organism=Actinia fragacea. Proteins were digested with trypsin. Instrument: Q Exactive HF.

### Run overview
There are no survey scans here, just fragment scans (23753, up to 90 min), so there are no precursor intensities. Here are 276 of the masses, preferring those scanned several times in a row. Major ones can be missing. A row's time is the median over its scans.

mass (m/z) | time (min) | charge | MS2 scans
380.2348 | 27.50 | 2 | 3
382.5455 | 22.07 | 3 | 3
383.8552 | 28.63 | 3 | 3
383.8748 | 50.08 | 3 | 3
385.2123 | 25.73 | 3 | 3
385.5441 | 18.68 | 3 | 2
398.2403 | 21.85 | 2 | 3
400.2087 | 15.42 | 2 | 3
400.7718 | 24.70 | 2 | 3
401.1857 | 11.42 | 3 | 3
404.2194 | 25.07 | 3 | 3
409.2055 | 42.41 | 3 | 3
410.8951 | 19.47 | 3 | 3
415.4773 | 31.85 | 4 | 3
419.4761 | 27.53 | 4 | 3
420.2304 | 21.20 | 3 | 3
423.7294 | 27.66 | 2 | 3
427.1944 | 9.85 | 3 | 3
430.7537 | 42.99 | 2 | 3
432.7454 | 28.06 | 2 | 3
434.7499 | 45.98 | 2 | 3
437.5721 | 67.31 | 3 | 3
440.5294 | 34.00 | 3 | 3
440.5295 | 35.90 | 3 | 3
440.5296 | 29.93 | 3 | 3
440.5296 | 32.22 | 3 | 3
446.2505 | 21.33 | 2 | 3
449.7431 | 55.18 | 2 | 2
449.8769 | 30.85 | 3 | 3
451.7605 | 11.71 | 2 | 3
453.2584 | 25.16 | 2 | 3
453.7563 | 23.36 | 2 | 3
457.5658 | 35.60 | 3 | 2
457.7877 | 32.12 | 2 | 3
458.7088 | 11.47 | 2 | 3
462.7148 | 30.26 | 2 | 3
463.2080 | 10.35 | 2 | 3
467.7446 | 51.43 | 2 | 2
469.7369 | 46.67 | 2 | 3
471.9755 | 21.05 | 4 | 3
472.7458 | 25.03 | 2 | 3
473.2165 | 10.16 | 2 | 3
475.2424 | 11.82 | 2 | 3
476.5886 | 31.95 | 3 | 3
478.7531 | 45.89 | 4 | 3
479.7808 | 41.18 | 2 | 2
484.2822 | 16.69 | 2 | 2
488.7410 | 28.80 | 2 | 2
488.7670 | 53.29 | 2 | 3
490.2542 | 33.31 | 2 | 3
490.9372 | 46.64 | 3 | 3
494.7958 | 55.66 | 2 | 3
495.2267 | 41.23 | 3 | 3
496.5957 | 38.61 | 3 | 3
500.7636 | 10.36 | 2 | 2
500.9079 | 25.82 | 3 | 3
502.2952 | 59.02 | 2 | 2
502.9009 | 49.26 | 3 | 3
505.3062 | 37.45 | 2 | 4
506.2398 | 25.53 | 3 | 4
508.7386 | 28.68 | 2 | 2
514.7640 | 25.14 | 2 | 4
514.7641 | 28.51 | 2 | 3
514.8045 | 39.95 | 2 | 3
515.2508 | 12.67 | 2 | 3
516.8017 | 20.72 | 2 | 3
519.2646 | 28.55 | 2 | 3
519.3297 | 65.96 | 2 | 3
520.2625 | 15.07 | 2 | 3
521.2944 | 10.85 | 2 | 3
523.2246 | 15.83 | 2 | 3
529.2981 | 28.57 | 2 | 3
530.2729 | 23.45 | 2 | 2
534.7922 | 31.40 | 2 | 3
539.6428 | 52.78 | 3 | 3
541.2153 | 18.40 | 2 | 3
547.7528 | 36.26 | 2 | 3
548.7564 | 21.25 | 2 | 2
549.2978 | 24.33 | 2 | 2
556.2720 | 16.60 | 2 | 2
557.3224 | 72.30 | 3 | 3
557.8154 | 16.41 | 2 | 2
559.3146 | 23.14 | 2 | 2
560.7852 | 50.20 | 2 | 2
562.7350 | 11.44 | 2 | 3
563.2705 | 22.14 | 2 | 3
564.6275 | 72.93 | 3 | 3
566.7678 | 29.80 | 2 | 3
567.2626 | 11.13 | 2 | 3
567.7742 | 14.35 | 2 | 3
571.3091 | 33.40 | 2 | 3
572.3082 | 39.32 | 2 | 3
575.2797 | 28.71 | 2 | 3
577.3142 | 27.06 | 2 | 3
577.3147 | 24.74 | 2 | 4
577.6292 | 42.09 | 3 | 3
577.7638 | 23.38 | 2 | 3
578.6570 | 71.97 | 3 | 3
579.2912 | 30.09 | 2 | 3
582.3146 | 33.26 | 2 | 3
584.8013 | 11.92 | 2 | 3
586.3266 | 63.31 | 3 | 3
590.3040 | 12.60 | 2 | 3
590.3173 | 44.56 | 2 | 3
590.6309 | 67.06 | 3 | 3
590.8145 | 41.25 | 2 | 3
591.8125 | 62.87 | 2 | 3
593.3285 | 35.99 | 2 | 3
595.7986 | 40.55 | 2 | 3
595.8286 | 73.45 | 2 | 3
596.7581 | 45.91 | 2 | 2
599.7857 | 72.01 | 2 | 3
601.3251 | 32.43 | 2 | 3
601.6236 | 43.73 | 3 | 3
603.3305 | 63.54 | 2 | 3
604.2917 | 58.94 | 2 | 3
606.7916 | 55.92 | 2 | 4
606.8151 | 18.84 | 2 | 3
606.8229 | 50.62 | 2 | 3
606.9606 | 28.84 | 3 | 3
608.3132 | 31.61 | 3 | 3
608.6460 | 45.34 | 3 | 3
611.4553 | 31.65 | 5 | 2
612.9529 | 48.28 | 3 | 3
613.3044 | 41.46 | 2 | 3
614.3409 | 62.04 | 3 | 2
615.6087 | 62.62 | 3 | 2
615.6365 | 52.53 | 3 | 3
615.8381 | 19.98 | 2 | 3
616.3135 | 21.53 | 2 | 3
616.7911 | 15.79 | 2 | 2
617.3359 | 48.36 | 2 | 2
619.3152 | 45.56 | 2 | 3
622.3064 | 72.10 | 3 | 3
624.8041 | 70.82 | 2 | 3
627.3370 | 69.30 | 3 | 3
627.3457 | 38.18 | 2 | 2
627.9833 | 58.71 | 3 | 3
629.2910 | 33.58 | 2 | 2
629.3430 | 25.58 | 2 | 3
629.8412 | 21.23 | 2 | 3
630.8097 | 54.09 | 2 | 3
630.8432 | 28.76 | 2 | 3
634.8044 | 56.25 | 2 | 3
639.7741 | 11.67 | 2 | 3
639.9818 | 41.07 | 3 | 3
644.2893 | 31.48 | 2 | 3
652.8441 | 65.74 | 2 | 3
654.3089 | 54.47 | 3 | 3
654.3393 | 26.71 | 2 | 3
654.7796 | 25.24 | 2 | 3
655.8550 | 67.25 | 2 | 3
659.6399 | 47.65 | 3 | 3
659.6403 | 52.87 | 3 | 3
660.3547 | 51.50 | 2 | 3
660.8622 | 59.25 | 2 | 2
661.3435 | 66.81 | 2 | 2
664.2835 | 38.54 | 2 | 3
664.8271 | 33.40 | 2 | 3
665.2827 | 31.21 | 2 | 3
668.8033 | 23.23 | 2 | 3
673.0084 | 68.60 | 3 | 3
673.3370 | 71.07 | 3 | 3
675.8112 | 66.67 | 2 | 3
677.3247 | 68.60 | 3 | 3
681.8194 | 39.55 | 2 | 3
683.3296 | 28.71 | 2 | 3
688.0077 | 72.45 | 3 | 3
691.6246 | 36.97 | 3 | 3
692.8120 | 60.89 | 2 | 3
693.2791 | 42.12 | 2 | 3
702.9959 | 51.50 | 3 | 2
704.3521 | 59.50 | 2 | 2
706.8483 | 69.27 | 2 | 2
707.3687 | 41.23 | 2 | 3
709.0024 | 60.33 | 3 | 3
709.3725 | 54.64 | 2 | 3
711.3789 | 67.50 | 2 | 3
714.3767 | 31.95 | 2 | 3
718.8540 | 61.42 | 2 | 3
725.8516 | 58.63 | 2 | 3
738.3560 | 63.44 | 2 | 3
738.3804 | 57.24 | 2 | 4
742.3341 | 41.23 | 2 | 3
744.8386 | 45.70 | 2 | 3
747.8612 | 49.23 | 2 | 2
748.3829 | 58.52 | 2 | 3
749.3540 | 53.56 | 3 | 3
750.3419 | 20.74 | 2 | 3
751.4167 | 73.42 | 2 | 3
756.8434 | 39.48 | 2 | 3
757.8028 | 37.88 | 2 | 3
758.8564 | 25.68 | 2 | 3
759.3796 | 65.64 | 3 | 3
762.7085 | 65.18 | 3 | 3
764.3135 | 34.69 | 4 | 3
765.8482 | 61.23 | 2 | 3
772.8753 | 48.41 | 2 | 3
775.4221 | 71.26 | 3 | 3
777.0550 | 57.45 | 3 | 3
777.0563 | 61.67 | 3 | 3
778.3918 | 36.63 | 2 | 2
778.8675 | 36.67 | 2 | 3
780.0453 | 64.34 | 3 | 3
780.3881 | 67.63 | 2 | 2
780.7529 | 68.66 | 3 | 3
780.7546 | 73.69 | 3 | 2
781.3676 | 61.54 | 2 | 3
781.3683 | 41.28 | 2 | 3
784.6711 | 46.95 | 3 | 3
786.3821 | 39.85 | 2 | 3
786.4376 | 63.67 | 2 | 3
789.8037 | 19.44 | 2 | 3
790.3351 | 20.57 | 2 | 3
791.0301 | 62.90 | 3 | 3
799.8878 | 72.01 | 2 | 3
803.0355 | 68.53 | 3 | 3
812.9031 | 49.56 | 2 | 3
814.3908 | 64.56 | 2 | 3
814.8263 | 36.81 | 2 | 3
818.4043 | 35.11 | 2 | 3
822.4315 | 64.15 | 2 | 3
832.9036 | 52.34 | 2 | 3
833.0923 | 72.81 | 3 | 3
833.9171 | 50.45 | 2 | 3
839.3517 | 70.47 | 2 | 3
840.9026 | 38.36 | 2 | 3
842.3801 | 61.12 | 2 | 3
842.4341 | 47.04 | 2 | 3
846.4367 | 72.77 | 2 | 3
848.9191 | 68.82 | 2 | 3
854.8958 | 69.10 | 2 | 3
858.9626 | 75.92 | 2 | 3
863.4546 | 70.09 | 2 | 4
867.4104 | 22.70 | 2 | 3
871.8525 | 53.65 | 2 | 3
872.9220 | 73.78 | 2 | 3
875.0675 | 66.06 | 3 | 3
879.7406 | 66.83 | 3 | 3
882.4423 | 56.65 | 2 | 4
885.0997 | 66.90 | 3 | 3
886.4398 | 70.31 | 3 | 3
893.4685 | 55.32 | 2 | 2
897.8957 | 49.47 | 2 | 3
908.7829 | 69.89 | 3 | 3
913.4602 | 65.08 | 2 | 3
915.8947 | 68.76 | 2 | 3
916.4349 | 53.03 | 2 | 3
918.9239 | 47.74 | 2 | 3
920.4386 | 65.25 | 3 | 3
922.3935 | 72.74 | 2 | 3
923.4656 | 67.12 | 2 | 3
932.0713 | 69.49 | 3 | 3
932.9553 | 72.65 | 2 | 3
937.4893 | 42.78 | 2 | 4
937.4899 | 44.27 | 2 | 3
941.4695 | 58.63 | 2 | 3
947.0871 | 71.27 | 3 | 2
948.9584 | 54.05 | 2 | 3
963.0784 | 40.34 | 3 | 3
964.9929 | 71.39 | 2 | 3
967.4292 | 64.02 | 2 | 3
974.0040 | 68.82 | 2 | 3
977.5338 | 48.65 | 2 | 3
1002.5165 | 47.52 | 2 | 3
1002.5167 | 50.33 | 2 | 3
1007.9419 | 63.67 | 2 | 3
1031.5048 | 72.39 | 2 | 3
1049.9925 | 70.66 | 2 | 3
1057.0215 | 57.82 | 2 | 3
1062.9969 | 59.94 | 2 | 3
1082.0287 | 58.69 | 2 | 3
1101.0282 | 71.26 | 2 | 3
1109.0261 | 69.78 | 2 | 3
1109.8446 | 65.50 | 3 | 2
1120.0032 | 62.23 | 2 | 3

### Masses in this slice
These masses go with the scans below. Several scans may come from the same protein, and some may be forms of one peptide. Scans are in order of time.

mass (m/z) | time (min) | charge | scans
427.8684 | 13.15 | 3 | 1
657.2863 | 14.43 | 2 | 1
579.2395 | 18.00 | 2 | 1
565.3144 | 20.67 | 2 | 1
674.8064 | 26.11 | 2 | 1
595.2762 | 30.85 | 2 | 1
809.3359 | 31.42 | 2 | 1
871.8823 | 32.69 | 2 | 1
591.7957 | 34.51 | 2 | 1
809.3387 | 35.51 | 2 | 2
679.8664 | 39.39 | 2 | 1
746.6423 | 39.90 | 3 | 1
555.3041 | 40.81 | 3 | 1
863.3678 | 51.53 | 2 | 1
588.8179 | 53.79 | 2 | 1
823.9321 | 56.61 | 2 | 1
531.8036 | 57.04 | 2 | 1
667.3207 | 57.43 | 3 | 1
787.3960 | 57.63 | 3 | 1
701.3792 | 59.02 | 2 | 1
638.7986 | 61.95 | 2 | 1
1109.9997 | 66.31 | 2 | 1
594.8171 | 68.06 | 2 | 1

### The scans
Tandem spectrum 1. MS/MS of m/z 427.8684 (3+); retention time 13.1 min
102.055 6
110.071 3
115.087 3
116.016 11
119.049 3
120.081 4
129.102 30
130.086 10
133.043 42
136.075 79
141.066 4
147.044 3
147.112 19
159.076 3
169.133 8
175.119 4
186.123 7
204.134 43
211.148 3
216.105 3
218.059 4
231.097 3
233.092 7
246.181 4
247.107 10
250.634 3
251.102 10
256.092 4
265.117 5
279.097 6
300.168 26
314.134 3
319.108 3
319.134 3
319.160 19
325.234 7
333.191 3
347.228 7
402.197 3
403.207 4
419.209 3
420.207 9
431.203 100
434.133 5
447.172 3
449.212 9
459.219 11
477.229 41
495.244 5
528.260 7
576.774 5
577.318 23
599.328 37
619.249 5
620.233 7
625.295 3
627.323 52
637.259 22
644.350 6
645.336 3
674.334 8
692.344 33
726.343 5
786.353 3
Plausible peptides:
1. EYRPVC(+57.02)GTDGK | 99%
Marked peaks:
a1: 102.055
y1-18: 129.102
y1-17: 130.086
immonium C(cam): 133.043
immonium Y: 136.075
int(GT-18): 141.066
y1: 147.112
int(GT): 159.076
y2-18: 186.123
y2: 204.134
b3-18^2: 216.105
int(C(+57.02)G): 218.059
a2: 265.117
int(C(+57.02)GT): 319.108
y6^2: 319.134
y3: 319.160
y4-18: 402.197
y4: 420.207
b3-18: 431.203
int(C(+57.02)GTD): 434.133
b3: 449.212
y5-18: 459.219
y5: 477.229
y9^2: 495.244
b4-18: 528.260
y10^2: 576.774
y6-18: 619.249
y6-17: 620.233
b5-18: 627.323
y6: 637.259
b5: 645.336

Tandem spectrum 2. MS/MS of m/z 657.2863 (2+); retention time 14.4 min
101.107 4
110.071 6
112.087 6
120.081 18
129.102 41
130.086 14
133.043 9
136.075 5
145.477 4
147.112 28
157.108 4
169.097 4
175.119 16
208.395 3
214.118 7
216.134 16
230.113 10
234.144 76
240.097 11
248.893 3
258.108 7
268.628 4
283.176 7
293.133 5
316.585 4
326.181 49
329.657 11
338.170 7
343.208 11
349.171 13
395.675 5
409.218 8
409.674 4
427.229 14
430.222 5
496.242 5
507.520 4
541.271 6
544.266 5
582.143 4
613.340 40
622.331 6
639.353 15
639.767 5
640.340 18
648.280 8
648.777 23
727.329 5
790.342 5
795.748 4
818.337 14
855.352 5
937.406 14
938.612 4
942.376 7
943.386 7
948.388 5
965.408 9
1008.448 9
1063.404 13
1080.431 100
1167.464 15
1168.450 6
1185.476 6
Plausible peptides:
1. RLC(+57.02)NNC(+57.02)FDSK | 90%
Marked peaks:
immonium K: 101.107
immonium R-17: 112.087
immonium F: 120.081
y1-18: 129.102
y1-17: 130.086
immonium C(cam): 133.043
y1: 147.112
y2-18: 216.134
y2: 234.144
b5^2: 329.657
y3: 349.171
b6^2: 409.674
b3: 430.222
y4: 496.242
b4: 544.266
p-18^2: 648.280
p-17^2: 648.777
a6: 790.342
b6: 818.337
a7: 937.406
b7-17: 948.388
b7: 965.408
b8-17: 1063.404
b8: 1080.431
b9: 1167.464

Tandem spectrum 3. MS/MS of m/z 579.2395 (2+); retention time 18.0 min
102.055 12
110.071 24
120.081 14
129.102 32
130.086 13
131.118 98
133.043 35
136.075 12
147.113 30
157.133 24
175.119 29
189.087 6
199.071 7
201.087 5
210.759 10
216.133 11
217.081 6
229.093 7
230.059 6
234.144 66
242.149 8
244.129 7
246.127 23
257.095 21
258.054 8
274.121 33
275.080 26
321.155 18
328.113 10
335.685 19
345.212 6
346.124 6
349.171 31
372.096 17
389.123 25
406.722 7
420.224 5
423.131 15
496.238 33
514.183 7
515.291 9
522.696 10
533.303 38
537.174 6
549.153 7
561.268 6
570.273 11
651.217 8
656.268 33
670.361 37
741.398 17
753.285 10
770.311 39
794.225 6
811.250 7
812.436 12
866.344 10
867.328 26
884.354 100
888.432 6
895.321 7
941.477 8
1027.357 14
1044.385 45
Relative to scan 2, the neutral mass is about 156.09 Da lighter. Shared peaks include scan 2's y1, y2, y3 and y4. Moved by the same mass: scan 2's b3 to 274.121 (b2 here).
Plausible peptides:
1. LC(+57.02)NNC(+57.02)FDSK | 99%
Marked peaks:
immonium F: 120.081
y1-18: 129.102
y1-17: 130.086
immonium C(cam): 133.043
y1: 147.113
y2-18: 216.133
int(NN): 229.093
y2: 234.144
a2: 246.127
b2: 274.121
int(C(+57.02)N): 275.080
y3: 349.171
int(C(+57.02)NN): 389.123
int(C(+57.02)FD): 423.131
y4: 496.238
y8-17^2: 514.183
y8^2: 522.696
int(NC(+57.02)FD): 537.174
int(C(+57.02)NNC(+57.02)): 549.153
y5: 656.268
y6-17: 753.285
y6: 770.311
y7-18: 866.344
y7-17: 867.328
y7: 884.354
y8-17: 1027.357
y8: 1044.385

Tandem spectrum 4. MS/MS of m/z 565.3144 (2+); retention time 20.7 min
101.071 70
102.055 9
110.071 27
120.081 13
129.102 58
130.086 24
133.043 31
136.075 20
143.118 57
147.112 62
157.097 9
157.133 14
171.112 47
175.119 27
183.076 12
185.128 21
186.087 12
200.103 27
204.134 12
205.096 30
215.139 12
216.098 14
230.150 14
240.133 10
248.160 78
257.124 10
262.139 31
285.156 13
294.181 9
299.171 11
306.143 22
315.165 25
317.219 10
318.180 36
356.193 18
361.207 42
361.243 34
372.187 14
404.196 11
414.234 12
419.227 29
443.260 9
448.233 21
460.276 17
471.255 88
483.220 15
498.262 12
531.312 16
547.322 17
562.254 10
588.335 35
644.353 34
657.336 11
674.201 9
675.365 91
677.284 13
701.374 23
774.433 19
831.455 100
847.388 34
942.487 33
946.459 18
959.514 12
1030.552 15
Plausible peptides:
1. VAQGVSGAVVDK | 99%
Marked peaks:
immonium Q: 101.071
y1-18: 129.102
y1-17: 130.086
a2: 143.118
y1: 147.112
int(GV): 157.097
b2: 171.112
int(QG): 186.087
int(AQ): 200.103
int(SGA): 216.098
int(AQG): 257.124
y2: 262.139
int(QGV): 285.156
b3: 299.171
int(VSGA): 315.165
b4: 356.193
y3: 361.207
int(QGVS): 372.187
y4: 460.276
y10-18^2: 471.255
y5: 531.312
y6: 588.335
y7: 675.365
y8: 774.433
y9: 831.455
y10-17: 942.487
y10: 959.514
y11: 1030.552

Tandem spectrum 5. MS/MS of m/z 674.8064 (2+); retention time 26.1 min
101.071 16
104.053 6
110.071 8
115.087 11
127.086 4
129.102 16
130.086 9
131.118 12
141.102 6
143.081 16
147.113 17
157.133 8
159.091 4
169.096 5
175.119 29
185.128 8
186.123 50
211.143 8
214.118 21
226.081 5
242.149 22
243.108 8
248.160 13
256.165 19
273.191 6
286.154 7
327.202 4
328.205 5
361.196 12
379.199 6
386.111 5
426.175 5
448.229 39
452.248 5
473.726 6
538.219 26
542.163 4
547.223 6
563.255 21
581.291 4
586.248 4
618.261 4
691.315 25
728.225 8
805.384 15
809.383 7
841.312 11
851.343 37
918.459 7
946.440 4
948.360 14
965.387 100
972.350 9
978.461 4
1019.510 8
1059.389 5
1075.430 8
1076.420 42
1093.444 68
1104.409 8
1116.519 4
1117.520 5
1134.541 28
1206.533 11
Plausible peptides:
1. AAIQNC(+57.02)QDSWR | 99%
Marked peaks:
immonium Q: 101.071
a2: 115.087
b2: 143.081
int(AI-28): 157.133
immonium W: 159.091
y1: 175.119
int(AI): 185.128
int(IQ): 242.149
int(QN): 243.108
b3: 256.165
y2: 361.196
y6^2: 426.175
y3: 448.229
y8-18^2: 538.219
y8^2: 547.223
y4: 563.255
y5: 691.315
y6: 851.343
y7-17: 948.360
y7: 965.387
y8-18: 1075.430
y8-17: 1076.420
y8: 1093.444
y9: 1206.533
Probable co-eluting peptide: DC(+57.02)EHADIMMTK, charge 2, m/z 675.77; its peaks: y1 147.113, y2 248.160, y3 379.199, b4 542.163, b6 728.225, y7 809.383, b7 841.312, y8 946.440, b8 972.350

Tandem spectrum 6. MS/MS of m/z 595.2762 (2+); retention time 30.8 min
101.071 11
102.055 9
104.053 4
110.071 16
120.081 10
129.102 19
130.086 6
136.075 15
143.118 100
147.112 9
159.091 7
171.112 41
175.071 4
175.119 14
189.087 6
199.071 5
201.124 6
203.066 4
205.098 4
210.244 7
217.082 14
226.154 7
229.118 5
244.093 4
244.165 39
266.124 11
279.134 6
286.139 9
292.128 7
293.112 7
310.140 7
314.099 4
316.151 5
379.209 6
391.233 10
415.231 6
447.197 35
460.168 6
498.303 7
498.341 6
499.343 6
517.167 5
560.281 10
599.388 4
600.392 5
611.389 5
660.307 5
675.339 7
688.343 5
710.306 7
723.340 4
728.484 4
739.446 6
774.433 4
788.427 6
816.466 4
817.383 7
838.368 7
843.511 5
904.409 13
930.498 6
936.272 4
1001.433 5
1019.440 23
Plausible peptides:
1. GLDSEQIHQY | 99%
Marked peaks:
immonium Q: 101.071
immonium E: 102.055
immonium H: 110.071
immonium Y: 136.075
a2: 143.118
b2: 171.112
int(DS-28): 175.071
int(SE-28): 189.087
int(SE-18): 199.071
int(LD-28): 201.124
int(DS): 203.066
int(SE): 217.082
int(LD): 229.118
int(HQ): 266.124
b3: 286.139
y2-18: 292.128
y2-17: 293.112
y2: 310.140
int(LDS): 316.151
int(QIH): 379.209
y3: 447.197
int(DSEQ): 460.168
y4: 560.281
y5: 688.343
y6: 817.383
y7: 904.409
y8-18: 1001.433
y8: 1019.440

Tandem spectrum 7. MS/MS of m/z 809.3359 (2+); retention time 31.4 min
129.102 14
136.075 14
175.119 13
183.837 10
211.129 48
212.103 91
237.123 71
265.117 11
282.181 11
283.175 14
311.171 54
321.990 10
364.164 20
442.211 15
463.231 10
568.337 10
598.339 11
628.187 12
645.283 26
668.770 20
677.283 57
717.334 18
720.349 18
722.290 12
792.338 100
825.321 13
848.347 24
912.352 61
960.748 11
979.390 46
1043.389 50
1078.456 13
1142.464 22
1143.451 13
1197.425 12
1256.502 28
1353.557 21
Plausible peptides:
1. TYPNVMSM(+15.99)ENAGC(+57.02)K | 99%
Marked peaks:
y1-18: 129.102
immonium Y: 136.075
a2: 237.123
b2: 265.117
int(PNV): 311.171
y3: 364.164
int(PNVM): 442.211
y12-64^2: 645.283
y12-17^2: 668.770
y12^2: 677.283
y7: 825.321
y8: 912.352
y9-64: 979.390
y9: 1043.389
y10: 1142.464
y11: 1256.502
y12: 1353.557

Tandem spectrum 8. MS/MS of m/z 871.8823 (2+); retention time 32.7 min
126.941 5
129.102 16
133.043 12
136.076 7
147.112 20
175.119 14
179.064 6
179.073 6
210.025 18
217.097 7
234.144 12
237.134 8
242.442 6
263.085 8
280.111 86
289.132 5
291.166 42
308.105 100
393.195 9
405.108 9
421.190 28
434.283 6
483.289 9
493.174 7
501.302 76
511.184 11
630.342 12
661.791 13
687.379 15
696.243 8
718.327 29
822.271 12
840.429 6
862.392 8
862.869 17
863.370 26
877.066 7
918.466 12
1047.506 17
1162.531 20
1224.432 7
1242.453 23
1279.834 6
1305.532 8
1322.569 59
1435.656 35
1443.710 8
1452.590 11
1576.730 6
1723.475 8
Plausible peptides:
1. C(+57.02)FIC(+57.02)DEC(+57.02)KEPIGSK | 99%
Marked peaks:
y1-18: 129.102
a1: 133.043
y1: 147.112
y2: 234.144
a2: 280.111
int(C(+57.02)K): 289.132
y3: 291.166
b2: 308.105
a3: 393.195
int(C(+57.02)DE): 405.108
b3: 421.190
y5-18: 483.289
y5: 501.302
y6: 630.342
y11^2: 661.791
b5: 696.243
y12^2: 718.327
p-18^2: 862.869
p-17^2: 863.370
y8: 918.466
y9: 1047.506
y10: 1162.531
b9-18: 1224.432
b9: 1242.453
y11-17: 1305.532
y11: 1322.569
y12: 1435.656
b11: 1452.590

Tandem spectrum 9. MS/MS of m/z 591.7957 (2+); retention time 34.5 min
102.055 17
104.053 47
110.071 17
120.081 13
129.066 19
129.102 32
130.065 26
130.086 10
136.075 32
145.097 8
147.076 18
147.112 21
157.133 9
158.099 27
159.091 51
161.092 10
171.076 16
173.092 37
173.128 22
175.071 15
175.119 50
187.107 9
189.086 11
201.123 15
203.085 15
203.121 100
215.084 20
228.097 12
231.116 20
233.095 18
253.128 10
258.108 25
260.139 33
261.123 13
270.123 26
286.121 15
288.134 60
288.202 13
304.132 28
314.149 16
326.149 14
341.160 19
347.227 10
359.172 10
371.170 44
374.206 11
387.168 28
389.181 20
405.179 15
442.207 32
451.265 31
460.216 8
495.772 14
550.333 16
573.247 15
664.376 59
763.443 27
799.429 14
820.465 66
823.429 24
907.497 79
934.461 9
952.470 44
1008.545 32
Plausible peptides:
1. MVESFNQSLK | 90%
Marked peaks:
immonium E: 102.055
immonium M: 104.053
immonium F: 120.081
y1-18: 129.102
y1-17: 130.086
y1: 147.112
a2: 203.121
b2: 231.116
y3: 347.227
y7: 823.429
y8-18: 934.461
y8: 952.470

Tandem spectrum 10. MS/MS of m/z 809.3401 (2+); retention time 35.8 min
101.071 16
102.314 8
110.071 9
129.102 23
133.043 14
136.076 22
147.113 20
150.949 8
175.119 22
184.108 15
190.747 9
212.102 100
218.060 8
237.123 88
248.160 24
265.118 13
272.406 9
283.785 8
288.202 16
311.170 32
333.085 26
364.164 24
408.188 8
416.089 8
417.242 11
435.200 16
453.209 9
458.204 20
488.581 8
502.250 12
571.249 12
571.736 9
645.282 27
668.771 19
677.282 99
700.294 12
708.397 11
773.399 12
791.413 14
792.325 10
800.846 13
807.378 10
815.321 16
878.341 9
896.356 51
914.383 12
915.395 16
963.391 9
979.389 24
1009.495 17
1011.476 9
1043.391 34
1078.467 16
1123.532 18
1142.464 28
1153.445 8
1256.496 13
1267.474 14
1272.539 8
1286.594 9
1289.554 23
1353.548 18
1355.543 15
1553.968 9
The same precursor as scan 7, but 4 min later. A modification may sit on another residue here, which would move the fragments between the two sites. Recurring here: scan 7's b2, y3, y9, y10, y11, y12 and y12^2.
Plausible peptides:
1. TYPNVM(+15.99)SMENAGC(+57.02)K | 99%
Marked peaks:
y1-18: 129.102
immonium C(cam): 133.043
immonium Y: 136.076
y1: 147.113
a2: 237.123
b2: 265.118
int(PNV): 311.170
y3: 364.164
y4: 435.200
b4-18: 458.204
y10^2: 571.736
y12-64^2: 645.282
y12-17^2: 668.771
y12^2: 677.282
b7-17: 792.325
y8-18: 878.341
y8: 896.356
y9-64: 979.389
y9: 1043.391
y10-64: 1078.467
y10: 1142.464
y11: 1256.496
y12-64: 1289.554
y12: 1353.548

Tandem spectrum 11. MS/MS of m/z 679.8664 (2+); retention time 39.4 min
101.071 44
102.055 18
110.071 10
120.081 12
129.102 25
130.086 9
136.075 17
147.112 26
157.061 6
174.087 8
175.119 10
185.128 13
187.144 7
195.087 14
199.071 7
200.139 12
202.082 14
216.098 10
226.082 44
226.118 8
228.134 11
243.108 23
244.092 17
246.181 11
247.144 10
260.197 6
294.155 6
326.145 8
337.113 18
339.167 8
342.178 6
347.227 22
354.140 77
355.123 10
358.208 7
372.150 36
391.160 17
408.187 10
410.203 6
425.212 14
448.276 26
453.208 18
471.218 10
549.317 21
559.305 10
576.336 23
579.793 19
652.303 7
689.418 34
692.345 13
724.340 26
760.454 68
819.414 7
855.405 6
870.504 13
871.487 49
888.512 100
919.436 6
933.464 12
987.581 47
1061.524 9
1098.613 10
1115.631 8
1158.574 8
Plausible peptides:
1. ENQVQALQTSLK | 99%
Marked peaks:
immonium Q: 101.071
a1: 102.055
y1-18: 129.102
y1-17: 130.086
y1: 147.112
int(AL): 185.128
int(QV-28): 200.139
a2: 216.098
b2-18: 226.082
int(QV): 228.134
int(NQ): 243.108
b2: 244.092
y2: 260.197
int(NQV): 342.178
y3: 347.227
b3-18: 354.140
b3-17: 355.123
b3: 372.150
y4: 448.276
b4-18: 453.208
b4: 471.218
y10-18^2: 549.317
y5-17: 559.305
y5: 576.336
b6-18: 652.303
y6: 689.418
y7: 760.454
y8-18: 870.504
y8-17: 871.487
y8: 888.512
y9: 987.581
y10-17: 1098.613
y10: 1115.631

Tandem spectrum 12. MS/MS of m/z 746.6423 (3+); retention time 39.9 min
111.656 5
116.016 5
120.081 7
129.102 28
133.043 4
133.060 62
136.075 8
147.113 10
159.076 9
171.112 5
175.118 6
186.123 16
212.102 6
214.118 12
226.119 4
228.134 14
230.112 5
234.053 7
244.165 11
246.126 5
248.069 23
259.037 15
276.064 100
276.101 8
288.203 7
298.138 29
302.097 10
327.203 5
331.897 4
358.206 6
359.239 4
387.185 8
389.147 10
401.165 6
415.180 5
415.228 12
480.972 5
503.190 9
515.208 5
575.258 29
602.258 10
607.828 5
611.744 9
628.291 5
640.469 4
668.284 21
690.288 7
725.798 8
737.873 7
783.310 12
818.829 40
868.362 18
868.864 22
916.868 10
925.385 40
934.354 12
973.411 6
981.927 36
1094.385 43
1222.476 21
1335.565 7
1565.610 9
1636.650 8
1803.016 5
Plausible peptides:
1. DC(+57.02)INVADN(+0.98)IKC(+57.02)DEDC(+57.02)GPNK | 99%
Marked peaks:
y1-18: 129.102
immonium C(cam): 133.043
y1: 147.113
int(VA): 171.112
int(NV-28): 186.123
int(PN): 212.102
int(NV): 214.118
int(IN): 228.134
a2: 248.069
b2: 276.064
int(ADN(+0.98)): 302.097
int(INV): 327.203
y3: 358.206
b3: 389.147
y7-18^2: 401.165
int(ADN(+0.98)I): 415.180
y4: 415.228
b4: 503.190
y5: 575.258
b5: 602.258
y10^2: 611.744
y11^2: 668.284
y6: 690.288
y12^2: 725.798
y13^2: 783.310
y14^2: 818.829
y15^2: 868.362
y15^2 iso1: 868.864
y16-17^2: 916.868
y16^2: 925.385
y8: 934.354
y17-17^2: 973.411
y17^2: 981.927
y9: 1094.385
y10: 1222.476
y11: 1335.565
y13: 1565.610
y14: 1636.650

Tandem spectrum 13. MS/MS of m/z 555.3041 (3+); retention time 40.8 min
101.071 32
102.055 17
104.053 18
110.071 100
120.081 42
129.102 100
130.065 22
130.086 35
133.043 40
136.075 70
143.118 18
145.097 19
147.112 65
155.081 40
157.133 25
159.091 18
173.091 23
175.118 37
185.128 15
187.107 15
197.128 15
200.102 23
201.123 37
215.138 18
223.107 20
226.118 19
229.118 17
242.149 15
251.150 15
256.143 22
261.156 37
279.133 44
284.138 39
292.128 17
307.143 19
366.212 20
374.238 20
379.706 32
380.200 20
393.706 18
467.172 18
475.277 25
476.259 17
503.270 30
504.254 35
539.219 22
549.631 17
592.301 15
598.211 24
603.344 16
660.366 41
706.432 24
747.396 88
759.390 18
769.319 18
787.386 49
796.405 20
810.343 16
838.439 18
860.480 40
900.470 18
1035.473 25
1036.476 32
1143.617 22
Plausible peptides:
1. QALAHPWISGGTALNK | 99%
Marked peaks:
a1: 101.071
immonium H: 110.071
y1-18: 129.102
y1-17: 130.086
y1: 147.112
immonium W: 159.091
b2: 200.102
y2: 261.156
b4-18: 366.212
y3: 374.238
b7-18^2: 393.706
b5-18: 503.270
b5-17: 504.254
y6: 603.344
y7: 660.366
y8: 747.396
b15^2: 759.390
b7-17: 787.386
y9: 860.480
b8-17: 900.470
y11: 1143.617

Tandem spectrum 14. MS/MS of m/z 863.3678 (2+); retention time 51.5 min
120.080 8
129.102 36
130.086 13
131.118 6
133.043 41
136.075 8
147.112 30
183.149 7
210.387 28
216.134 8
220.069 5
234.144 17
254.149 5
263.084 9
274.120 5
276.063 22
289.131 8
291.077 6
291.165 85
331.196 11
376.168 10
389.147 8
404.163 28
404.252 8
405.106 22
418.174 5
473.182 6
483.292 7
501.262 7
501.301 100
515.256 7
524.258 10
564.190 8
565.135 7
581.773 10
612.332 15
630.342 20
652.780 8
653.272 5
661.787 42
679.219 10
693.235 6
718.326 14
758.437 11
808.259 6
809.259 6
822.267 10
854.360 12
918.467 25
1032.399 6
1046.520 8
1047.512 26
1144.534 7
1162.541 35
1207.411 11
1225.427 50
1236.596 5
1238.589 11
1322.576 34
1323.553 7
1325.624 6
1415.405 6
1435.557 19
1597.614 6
Compared with scan 8, this peptide measures about 17.03 Da lighter. Recurring here: that scan's y5, y6, y8, y9, y10, y11, y11^2 and y12^2. Shifted by that mass: that scan's b2 to 291.077, b3 to 404.163, b5 to 679.219, b9 to 1225.427, b11 to 1435.557.
Plausible peptides:
1. C(+39.99)FIC(+57.02)DEC(+57.02)KEPIGSK | 75%
Marked peaks:
immonium F: 120.080
y1-18: 129.102
y1-17: 130.086
immonium C(cam): 133.043
y1: 147.112
y2-18: 216.134
y2: 234.144
a2: 263.084
int(IC(+57.02)): 274.120
int(C(+57.02)D): 276.063
int(C(+57.02)K): 289.131
b2: 291.077
y3: 291.165
a3: 376.168
int(IC(+57.02)D): 389.147
b3: 404.163
y4: 404.252
int(C(+57.02)DE): 405.106
int(EC(+57.02)K): 418.174
y5-18: 483.292
y5: 501.301
y9-18^2: 515.256
y9^2: 524.258
b4: 564.190
int(C(+57.02)DEC(+57.02)): 565.135
y10^2: 581.773
y6-18: 612.332
y6: 630.342
y11-18^2: 652.780
y11-17^2: 653.272
y11^2: 661.787
b5: 679.219
y12^2: 718.326
y7: 758.437
b6: 808.259
b6 iso1: 809.259
p-18^2: 854.360
y8: 918.467
y9: 1047.512
y10-18: 1144.534
y10: 1162.541
b9-18: 1207.411
b9: 1225.427
y11: 1322.576
b11: 1435.557

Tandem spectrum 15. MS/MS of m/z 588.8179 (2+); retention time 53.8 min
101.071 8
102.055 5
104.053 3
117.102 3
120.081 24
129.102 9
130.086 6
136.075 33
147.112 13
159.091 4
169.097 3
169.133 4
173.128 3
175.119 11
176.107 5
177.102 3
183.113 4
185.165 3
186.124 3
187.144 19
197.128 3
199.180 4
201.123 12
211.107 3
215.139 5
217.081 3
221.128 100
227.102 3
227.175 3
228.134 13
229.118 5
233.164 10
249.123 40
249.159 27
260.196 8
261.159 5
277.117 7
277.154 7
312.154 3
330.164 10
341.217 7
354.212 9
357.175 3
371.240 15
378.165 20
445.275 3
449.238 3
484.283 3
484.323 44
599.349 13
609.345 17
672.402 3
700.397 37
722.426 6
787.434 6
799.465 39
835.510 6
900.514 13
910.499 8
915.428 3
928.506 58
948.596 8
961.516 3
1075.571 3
Plausible peptides:
1. TFEVTDLPVR | 99%
Marked peaks:
immonium E: 102.055
immonium F: 120.081
int(PV-28): 169.133
int(VT-28): 173.128
y1: 175.119
int(VT-18): 183.113
int(PV): 197.128
int(VT): 201.123
int(EV-18): 211.107
int(TD): 217.081
a2: 221.128
int(EV): 229.118
b2: 249.123
int(FE): 277.117
int(EVT-18): 312.154
int(EVT): 330.164
y3-17: 354.212
y3: 371.240
b3: 378.165
y4: 484.323
y5: 599.349
y6: 700.397
y7: 799.465
y8-18: 910.499
y8: 928.506
y9: 1075.571

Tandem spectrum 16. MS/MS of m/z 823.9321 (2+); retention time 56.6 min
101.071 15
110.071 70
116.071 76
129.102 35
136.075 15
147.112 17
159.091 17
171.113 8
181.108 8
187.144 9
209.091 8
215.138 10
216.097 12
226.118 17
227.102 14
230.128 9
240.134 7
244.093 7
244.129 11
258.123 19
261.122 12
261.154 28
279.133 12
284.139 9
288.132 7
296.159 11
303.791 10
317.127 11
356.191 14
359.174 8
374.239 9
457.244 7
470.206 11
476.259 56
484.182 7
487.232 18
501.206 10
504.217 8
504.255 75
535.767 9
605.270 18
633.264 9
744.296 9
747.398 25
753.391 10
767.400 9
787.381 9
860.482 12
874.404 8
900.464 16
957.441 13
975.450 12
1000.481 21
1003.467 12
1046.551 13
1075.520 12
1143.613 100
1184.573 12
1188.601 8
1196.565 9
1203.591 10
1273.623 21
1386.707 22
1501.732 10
Relative to scan 13, this peptide measures about 17.04 Da lighter. Shared peaks include scan 13's y1, y2, y3, y8, y9 and y11.
Plausible peptides:
1. (-17.03)-QALAHPWISGGTALNK | 90%
Marked peaks:
immonium Q: 101.071
immonium H: 110.071
y1-18: 129.102
y1: 147.112
immonium W: 159.091
int(GGT): 216.097
y2-17: 244.129
y2: 261.154
b3-17: 279.133
int(PW): 284.139
b3: 296.159
y3: 374.239
a5: 476.259
b5-17: 487.232
b5: 504.255
y8: 747.398
b7: 787.381
y9: 860.482
b8: 900.464
y10: 1046.551
y11: 1143.613
b12-18: 1184.573
b13: 1273.623
b14: 1386.707

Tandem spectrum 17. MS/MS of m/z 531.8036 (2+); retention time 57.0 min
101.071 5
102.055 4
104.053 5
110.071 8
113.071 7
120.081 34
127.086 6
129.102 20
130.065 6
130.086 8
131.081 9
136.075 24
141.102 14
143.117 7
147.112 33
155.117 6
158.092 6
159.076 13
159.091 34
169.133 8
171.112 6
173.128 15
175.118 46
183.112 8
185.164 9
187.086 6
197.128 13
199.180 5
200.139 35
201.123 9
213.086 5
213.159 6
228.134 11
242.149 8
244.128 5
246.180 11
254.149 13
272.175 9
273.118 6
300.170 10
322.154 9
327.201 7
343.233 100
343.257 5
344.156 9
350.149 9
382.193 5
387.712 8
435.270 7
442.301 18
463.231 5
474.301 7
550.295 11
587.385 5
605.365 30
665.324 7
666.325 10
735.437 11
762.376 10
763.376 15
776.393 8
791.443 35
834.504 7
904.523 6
Plausible peptides:
1. ASLWYVPVK | 99%
Marked peaks:
y1-18: 129.102
y1-17: 130.086
a2: 131.081
immonium Y: 136.075
y1: 147.112
b2: 159.076
immonium W: 159.091
int(VP-28): 169.133
int(SL-28): 173.128
int(SL-18): 183.112
int(VP): 197.128
int(SL): 201.123
y2: 246.180
b3-18: 254.149
int(LW-28): 272.175
int(LW): 300.170
int(WY-28): 322.154
y3: 343.233
int(WY): 350.149
y6-17^2: 387.712
y4: 442.301
int(LWY): 463.231
y5: 605.365
y6: 791.443
y7: 904.523

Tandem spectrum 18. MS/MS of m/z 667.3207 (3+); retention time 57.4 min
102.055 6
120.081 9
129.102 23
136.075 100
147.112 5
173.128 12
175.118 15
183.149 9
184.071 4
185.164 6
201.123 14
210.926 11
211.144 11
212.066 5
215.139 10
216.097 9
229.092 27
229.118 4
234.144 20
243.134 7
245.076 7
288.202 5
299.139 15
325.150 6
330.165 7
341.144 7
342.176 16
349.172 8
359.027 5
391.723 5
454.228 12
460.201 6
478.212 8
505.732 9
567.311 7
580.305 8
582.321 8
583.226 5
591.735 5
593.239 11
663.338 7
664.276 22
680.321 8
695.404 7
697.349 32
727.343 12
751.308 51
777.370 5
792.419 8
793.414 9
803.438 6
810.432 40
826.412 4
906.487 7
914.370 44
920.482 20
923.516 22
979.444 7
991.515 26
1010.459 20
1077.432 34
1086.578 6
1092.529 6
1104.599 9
Plausible peptides:
1. DLKPENLLYYSADEDSK | 99%
Marked peaks:
immonium E: 102.055
y1-18: 129.102
immonium Y: 136.075
y1: 147.112
a2: 201.123
b2: 229.118
y2: 234.144
int(DE): 245.076
int(PEN): 341.144
y3: 349.172
int(PENL): 454.228
y4-18: 460.201
y4: 478.212
int(PENLL): 567.311
y5: 593.239
y6: 664.276
b6-17: 680.321
b6: 697.349
y7: 751.308
b7-18: 792.419
b7-17: 793.414
b7: 810.432
b8-17: 906.487
y8: 914.370
b8: 923.516
y9: 1077.432
b9: 1086.578

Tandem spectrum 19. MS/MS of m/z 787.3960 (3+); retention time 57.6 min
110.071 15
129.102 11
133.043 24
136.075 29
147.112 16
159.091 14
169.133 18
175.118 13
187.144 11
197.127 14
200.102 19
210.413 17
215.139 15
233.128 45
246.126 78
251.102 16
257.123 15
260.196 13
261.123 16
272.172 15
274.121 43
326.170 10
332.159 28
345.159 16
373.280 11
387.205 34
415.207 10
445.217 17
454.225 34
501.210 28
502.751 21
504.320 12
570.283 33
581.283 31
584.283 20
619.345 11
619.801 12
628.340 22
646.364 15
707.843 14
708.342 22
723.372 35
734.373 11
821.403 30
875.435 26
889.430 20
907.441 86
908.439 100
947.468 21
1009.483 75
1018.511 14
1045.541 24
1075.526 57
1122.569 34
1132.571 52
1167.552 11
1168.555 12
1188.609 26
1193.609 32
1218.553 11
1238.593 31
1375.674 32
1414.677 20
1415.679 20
Plausible peptides:
1. C(+57.02)IAVHPTQPYALTSSDDMLIK | 99%
Marked peaks:
immonium H: 110.071
y1-18: 129.102
a1: 133.043
immonium Y: 136.075
y1: 147.112
y3^2: 187.144
int(LT-18): 197.127
int(LT): 215.139
int(PY-28): 233.128
a2: 246.126
y2: 260.196
int(PY): 261.123
b2: 274.121
int(PYA): 332.159
b3: 345.159
y3: 373.280
b8-18^2: 445.217
b8^2: 454.225
b9^2: 502.751
y4: 504.320
b5: 581.283
b10^2: 584.283
y5: 619.345
b11^2: 619.801
y6: 734.373
y7: 821.403
b8-18: 889.430
b8: 907.441
y8: 908.439
y9: 1009.483
y10: 1122.569
b10: 1167.552
b10 iso1: 1168.555
y11: 1193.609
b11: 1238.593

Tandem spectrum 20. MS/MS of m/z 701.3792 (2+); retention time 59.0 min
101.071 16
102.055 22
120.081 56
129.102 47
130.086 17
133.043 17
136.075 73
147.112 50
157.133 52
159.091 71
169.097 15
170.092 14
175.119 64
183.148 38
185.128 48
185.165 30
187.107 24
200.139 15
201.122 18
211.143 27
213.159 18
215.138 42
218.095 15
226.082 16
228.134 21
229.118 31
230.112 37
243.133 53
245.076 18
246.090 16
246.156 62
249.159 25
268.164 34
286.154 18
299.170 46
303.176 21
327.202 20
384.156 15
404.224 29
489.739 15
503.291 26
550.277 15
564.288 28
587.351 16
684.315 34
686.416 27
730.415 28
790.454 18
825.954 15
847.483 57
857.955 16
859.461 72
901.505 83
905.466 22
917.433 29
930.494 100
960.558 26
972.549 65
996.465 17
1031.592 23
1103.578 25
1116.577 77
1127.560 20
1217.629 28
Plausible peptides:
1. VSVWAENLVTGAR | 99%
Marked peaks:
immonium E: 102.055
immonium W: 159.091
b2-18: 169.097
y1: 175.119
b2: 187.107
int(TGA): 230.112
y2: 246.156
b3-18: 268.164
y3-17: 286.154
y3: 303.176
int(NLV): 327.202
y4: 404.224
y5: 503.291
y10-17^2: 550.277
y7: 730.415
y8: 859.461
y9: 930.494
y10: 1116.577

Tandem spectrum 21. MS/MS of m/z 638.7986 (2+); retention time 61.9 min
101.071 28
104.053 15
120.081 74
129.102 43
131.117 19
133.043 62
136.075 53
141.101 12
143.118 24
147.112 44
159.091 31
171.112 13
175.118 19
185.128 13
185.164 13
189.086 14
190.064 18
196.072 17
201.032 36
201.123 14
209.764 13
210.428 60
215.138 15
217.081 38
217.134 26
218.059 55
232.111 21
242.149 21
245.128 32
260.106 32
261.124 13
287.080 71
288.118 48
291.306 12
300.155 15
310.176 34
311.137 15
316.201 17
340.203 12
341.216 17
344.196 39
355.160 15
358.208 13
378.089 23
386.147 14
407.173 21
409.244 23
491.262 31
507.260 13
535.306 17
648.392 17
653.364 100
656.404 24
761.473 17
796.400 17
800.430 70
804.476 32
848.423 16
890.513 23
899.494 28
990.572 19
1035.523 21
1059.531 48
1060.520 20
Plausible peptides:
1. GC(+57.02)C(+57.02)VFPFVYK | 99%
Marked peaks:
immonium F: 120.081
y1-18: 129.102
immonium C(cam): 133.043
immonium Y: 136.075
y1: 147.112
a2: 190.064
b2: 218.059
y2: 310.176
int(VFP): 344.196
b3: 378.089
int(C(+57.02)VF): 407.173
y3: 409.244
int(VFPF): 491.262
int(PFVY): 507.260
y5: 653.364
y6: 800.430
y7: 899.494
y8: 1059.531

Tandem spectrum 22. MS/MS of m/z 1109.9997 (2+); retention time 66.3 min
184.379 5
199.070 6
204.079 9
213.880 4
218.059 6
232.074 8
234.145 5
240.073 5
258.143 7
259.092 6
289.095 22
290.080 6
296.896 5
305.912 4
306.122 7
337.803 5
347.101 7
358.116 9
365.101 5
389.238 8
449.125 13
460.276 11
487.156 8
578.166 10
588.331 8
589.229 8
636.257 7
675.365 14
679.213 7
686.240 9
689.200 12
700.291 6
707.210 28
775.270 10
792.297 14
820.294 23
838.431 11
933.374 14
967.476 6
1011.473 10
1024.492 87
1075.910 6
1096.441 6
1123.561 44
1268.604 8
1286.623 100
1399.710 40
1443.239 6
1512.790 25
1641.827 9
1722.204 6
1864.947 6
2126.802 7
Plausible peptides:
1. C(+57.02)AGC(+57.02)EELIYVGEYSQAIEK | 99%
Marked peaks:
a2: 204.079
int(GC(+57.02)): 218.059
b2: 232.074
y2-18: 258.143
int(EE): 259.092
b3: 289.095
int(C(+57.02)E): 290.080
int(GC(+57.02)E): 347.101
y3: 389.238
b4: 449.125
y4: 460.276
b5: 578.166
y5: 588.331
y6: 675.365
a6: 679.213
b6-18: 689.200
b6: 707.210
a7: 792.297
b7: 820.294
y7: 838.431
b8: 933.374
y8: 967.476
y9: 1024.492
b9: 1096.441
y10: 1123.561
y11-18: 1268.604
y11: 1286.623
y12: 1399.710
y13: 1512.790
y14: 1641.827

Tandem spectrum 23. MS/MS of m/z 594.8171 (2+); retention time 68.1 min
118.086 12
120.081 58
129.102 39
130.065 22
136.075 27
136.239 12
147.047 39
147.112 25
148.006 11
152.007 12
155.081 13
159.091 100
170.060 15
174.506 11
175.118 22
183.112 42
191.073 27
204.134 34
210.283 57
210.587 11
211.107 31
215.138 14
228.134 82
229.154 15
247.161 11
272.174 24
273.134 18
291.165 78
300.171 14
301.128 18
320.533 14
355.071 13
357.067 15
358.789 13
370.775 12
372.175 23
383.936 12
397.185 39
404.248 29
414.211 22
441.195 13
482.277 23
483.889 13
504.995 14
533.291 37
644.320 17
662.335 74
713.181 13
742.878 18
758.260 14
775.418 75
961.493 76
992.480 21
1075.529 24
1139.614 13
Plausible peptides:
1. LNWLEEISGK | 99%
Marked peaks:
y1-18: 129.102
y1: 147.112
immonium W: 159.091
y2: 204.134
b2-17: 211.107
b2: 228.134
int(WL-28): 272.174
int(NW-28): 273.134
y3: 291.165
int(WL): 300.171
int(NW): 301.128
int(LEE): 372.175
b3-17: 397.185
y4: 404.248
b3: 414.211
y5: 533.291
y6-18: 644.320
y6: 662.335
y7: 775.418
y8: 961.493
y9: 1075.529

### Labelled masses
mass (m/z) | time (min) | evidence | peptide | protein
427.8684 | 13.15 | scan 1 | EYRPVC(+57.02)GTDGK | Neurogenic locus notch homolog protein 1-like isoform X1 (A0A6P8IW82)
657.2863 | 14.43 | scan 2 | RLC(+57.02)NNC(+57.02)FDSK | Testin-like (A0A6P8IHD7)
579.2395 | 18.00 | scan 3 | LC(+57.02)NNC(+57.02)FDSK | Testin-like (A0A6P8IHD7)
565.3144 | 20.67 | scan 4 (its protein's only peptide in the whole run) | VAQGVSGAVVDK | Inosine-5'-monophosphate dehydrogenase (A0A6P8IZ59) (rests on one peptide)
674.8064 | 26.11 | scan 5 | AAIQNC(+57.02)QDSWR | 6-phosphogluconate dehydrogenase, decarboxylating (A0A6P8IBN0)
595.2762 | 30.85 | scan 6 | GLDSEQIHQY | Testin-like (A0A6P8IHD7)
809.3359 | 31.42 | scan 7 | TYPNVMSM(+15.99)ENAGC(+57.02)K | Neurogenic locus notch homolog protein 1-like isoform X1 (A0A6P8IW82)
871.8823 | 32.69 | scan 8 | C(+57.02)FIC(+57.02)DEC(+57.02)KEPIGSK | Testin-like (A0A6P8IHD7)
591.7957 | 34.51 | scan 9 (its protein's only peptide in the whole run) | MVESFNQSLK | Biogenesis of lysosome-related organelles complex 1 subunit 1 (A0A6P8I271) (rests on one peptide)
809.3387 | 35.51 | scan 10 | TYPNVM(+15.99)SMENAGC(+57.02)K | Neurogenic locus notch homolog protein 1-like isoform X1 (A0A6P8IW82)
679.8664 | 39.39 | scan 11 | ENQVQALQTSLK | Uncharacterized protein LOC116290544 (A0A6P8HLH3)
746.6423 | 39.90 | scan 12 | DC(+57.02)INVADN(+0.98)IKC(+57.02)DEDC(+57.02)GPNK | Neurogenic locus notch homolog protein 1-like isoform X1 (A0A6P8IW82)
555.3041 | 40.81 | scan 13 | QALAHPWISGGTALNK | Calcium/calmodulin-dependent protein kinase type 1D-like (A0A6P8I3K7)
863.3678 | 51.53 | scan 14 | C(+39.99)FIC(+57.02)DEC(+57.02)KEPIGSK (uncertain) | Testin-like (A0A6P8IHD7), if the peptide is right
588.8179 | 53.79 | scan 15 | TFEVTDLPVR | Coatomer subunit beta' (A0A6P8I3Q1)
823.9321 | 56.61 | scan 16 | (-17.03)-QALAHPWISGGTALNK | Calcium/calmodulin-dependent protein kinase type 1D-like (A0A6P8I3K7)
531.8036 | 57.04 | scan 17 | ASLWYVPVK | Cytosolic acyl coenzyme A thioester hydrolase-like (A0A6P8I3G4)
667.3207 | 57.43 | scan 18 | DLKPENLLYYSADEDSK | Calcium/calmodulin-dependent protein kinase type 1D-like (A0A6P8I3K7)
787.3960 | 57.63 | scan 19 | C(+57.02)IAVHPTQPYALTSSDDMLIK | Coatomer subunit beta' (A0A6P8I3Q1)
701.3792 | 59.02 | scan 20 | VSVWAENLVTGAR | Cytosolic acyl coenzyme A thioester hydrolase-like (A0A6P8I3G4)
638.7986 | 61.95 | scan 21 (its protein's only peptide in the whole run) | GC(+57.02)C(+57.02)VFPFVYK | Uncharacterized protein LOC116308348 isoform X1 (A0A6P8J4K4) (rests on one peptide)
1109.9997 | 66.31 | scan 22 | C(+57.02)AGC(+57.02)EELIYVGEYSQAIEK | Testin-like (A0A6P8IHD7)
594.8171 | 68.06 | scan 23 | LNWLEEISGK | Uncharacterized protein LOC116290544 (A0A6P8HLH3)

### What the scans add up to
- Scans 1, 7, 10 and 12: 3 peptides of Neurogenic locus notch homolog protein 1-like isoform X1 (LOC116305499, A0A6P8IW82, Actinia tenebrosa). These scans cover residues 1736-1749, 1809-1827 and 1895-1905 of its 2347 residues.
- Scans 2, 3, 6, 8 and 22: 5 peptides of Testin-like (LOC116301241, A0A6P8IHD7, Actinia tenebrosa). These scans cover residues 108-117, 258-276, 404-417 and 426-435 of its 553 residues. Scan 14 may belong here too.
- Scans 11 and 23: 2 peptides of Uncharacterized protein LOC116290544 (LOC116290544, A0A6P8HLH3, Actinia tenebrosa). These scans cover residues 395-404 and 511-522 of its 608 residues.
- Scans 13, 16 and 18: 2 peptides of Calcium/calmodulin-dependent protein kinase type 1D-like (LOC116298737, A0A6P8I3K7, Actinia tenebrosa). These scans cover residues 165-181 and 292-307 of its 361 residues.
- Scans 15 and 19: 2 peptides of Coatomer subunit beta' (LOC116298777, A0A6P8I3Q1, Actinia tenebrosa). These scans cover residues 52-61 and 104-124 of its 966 residues.
- Scans 17 and 20: 2 peptides of Cytosolic acyl coenzyme A thioester hydrolase-like (LOC116298702, A0A6P8I3G4, Actinia tenebrosa). These scans cover residues 111-123 and 129-137 of its 358 residues.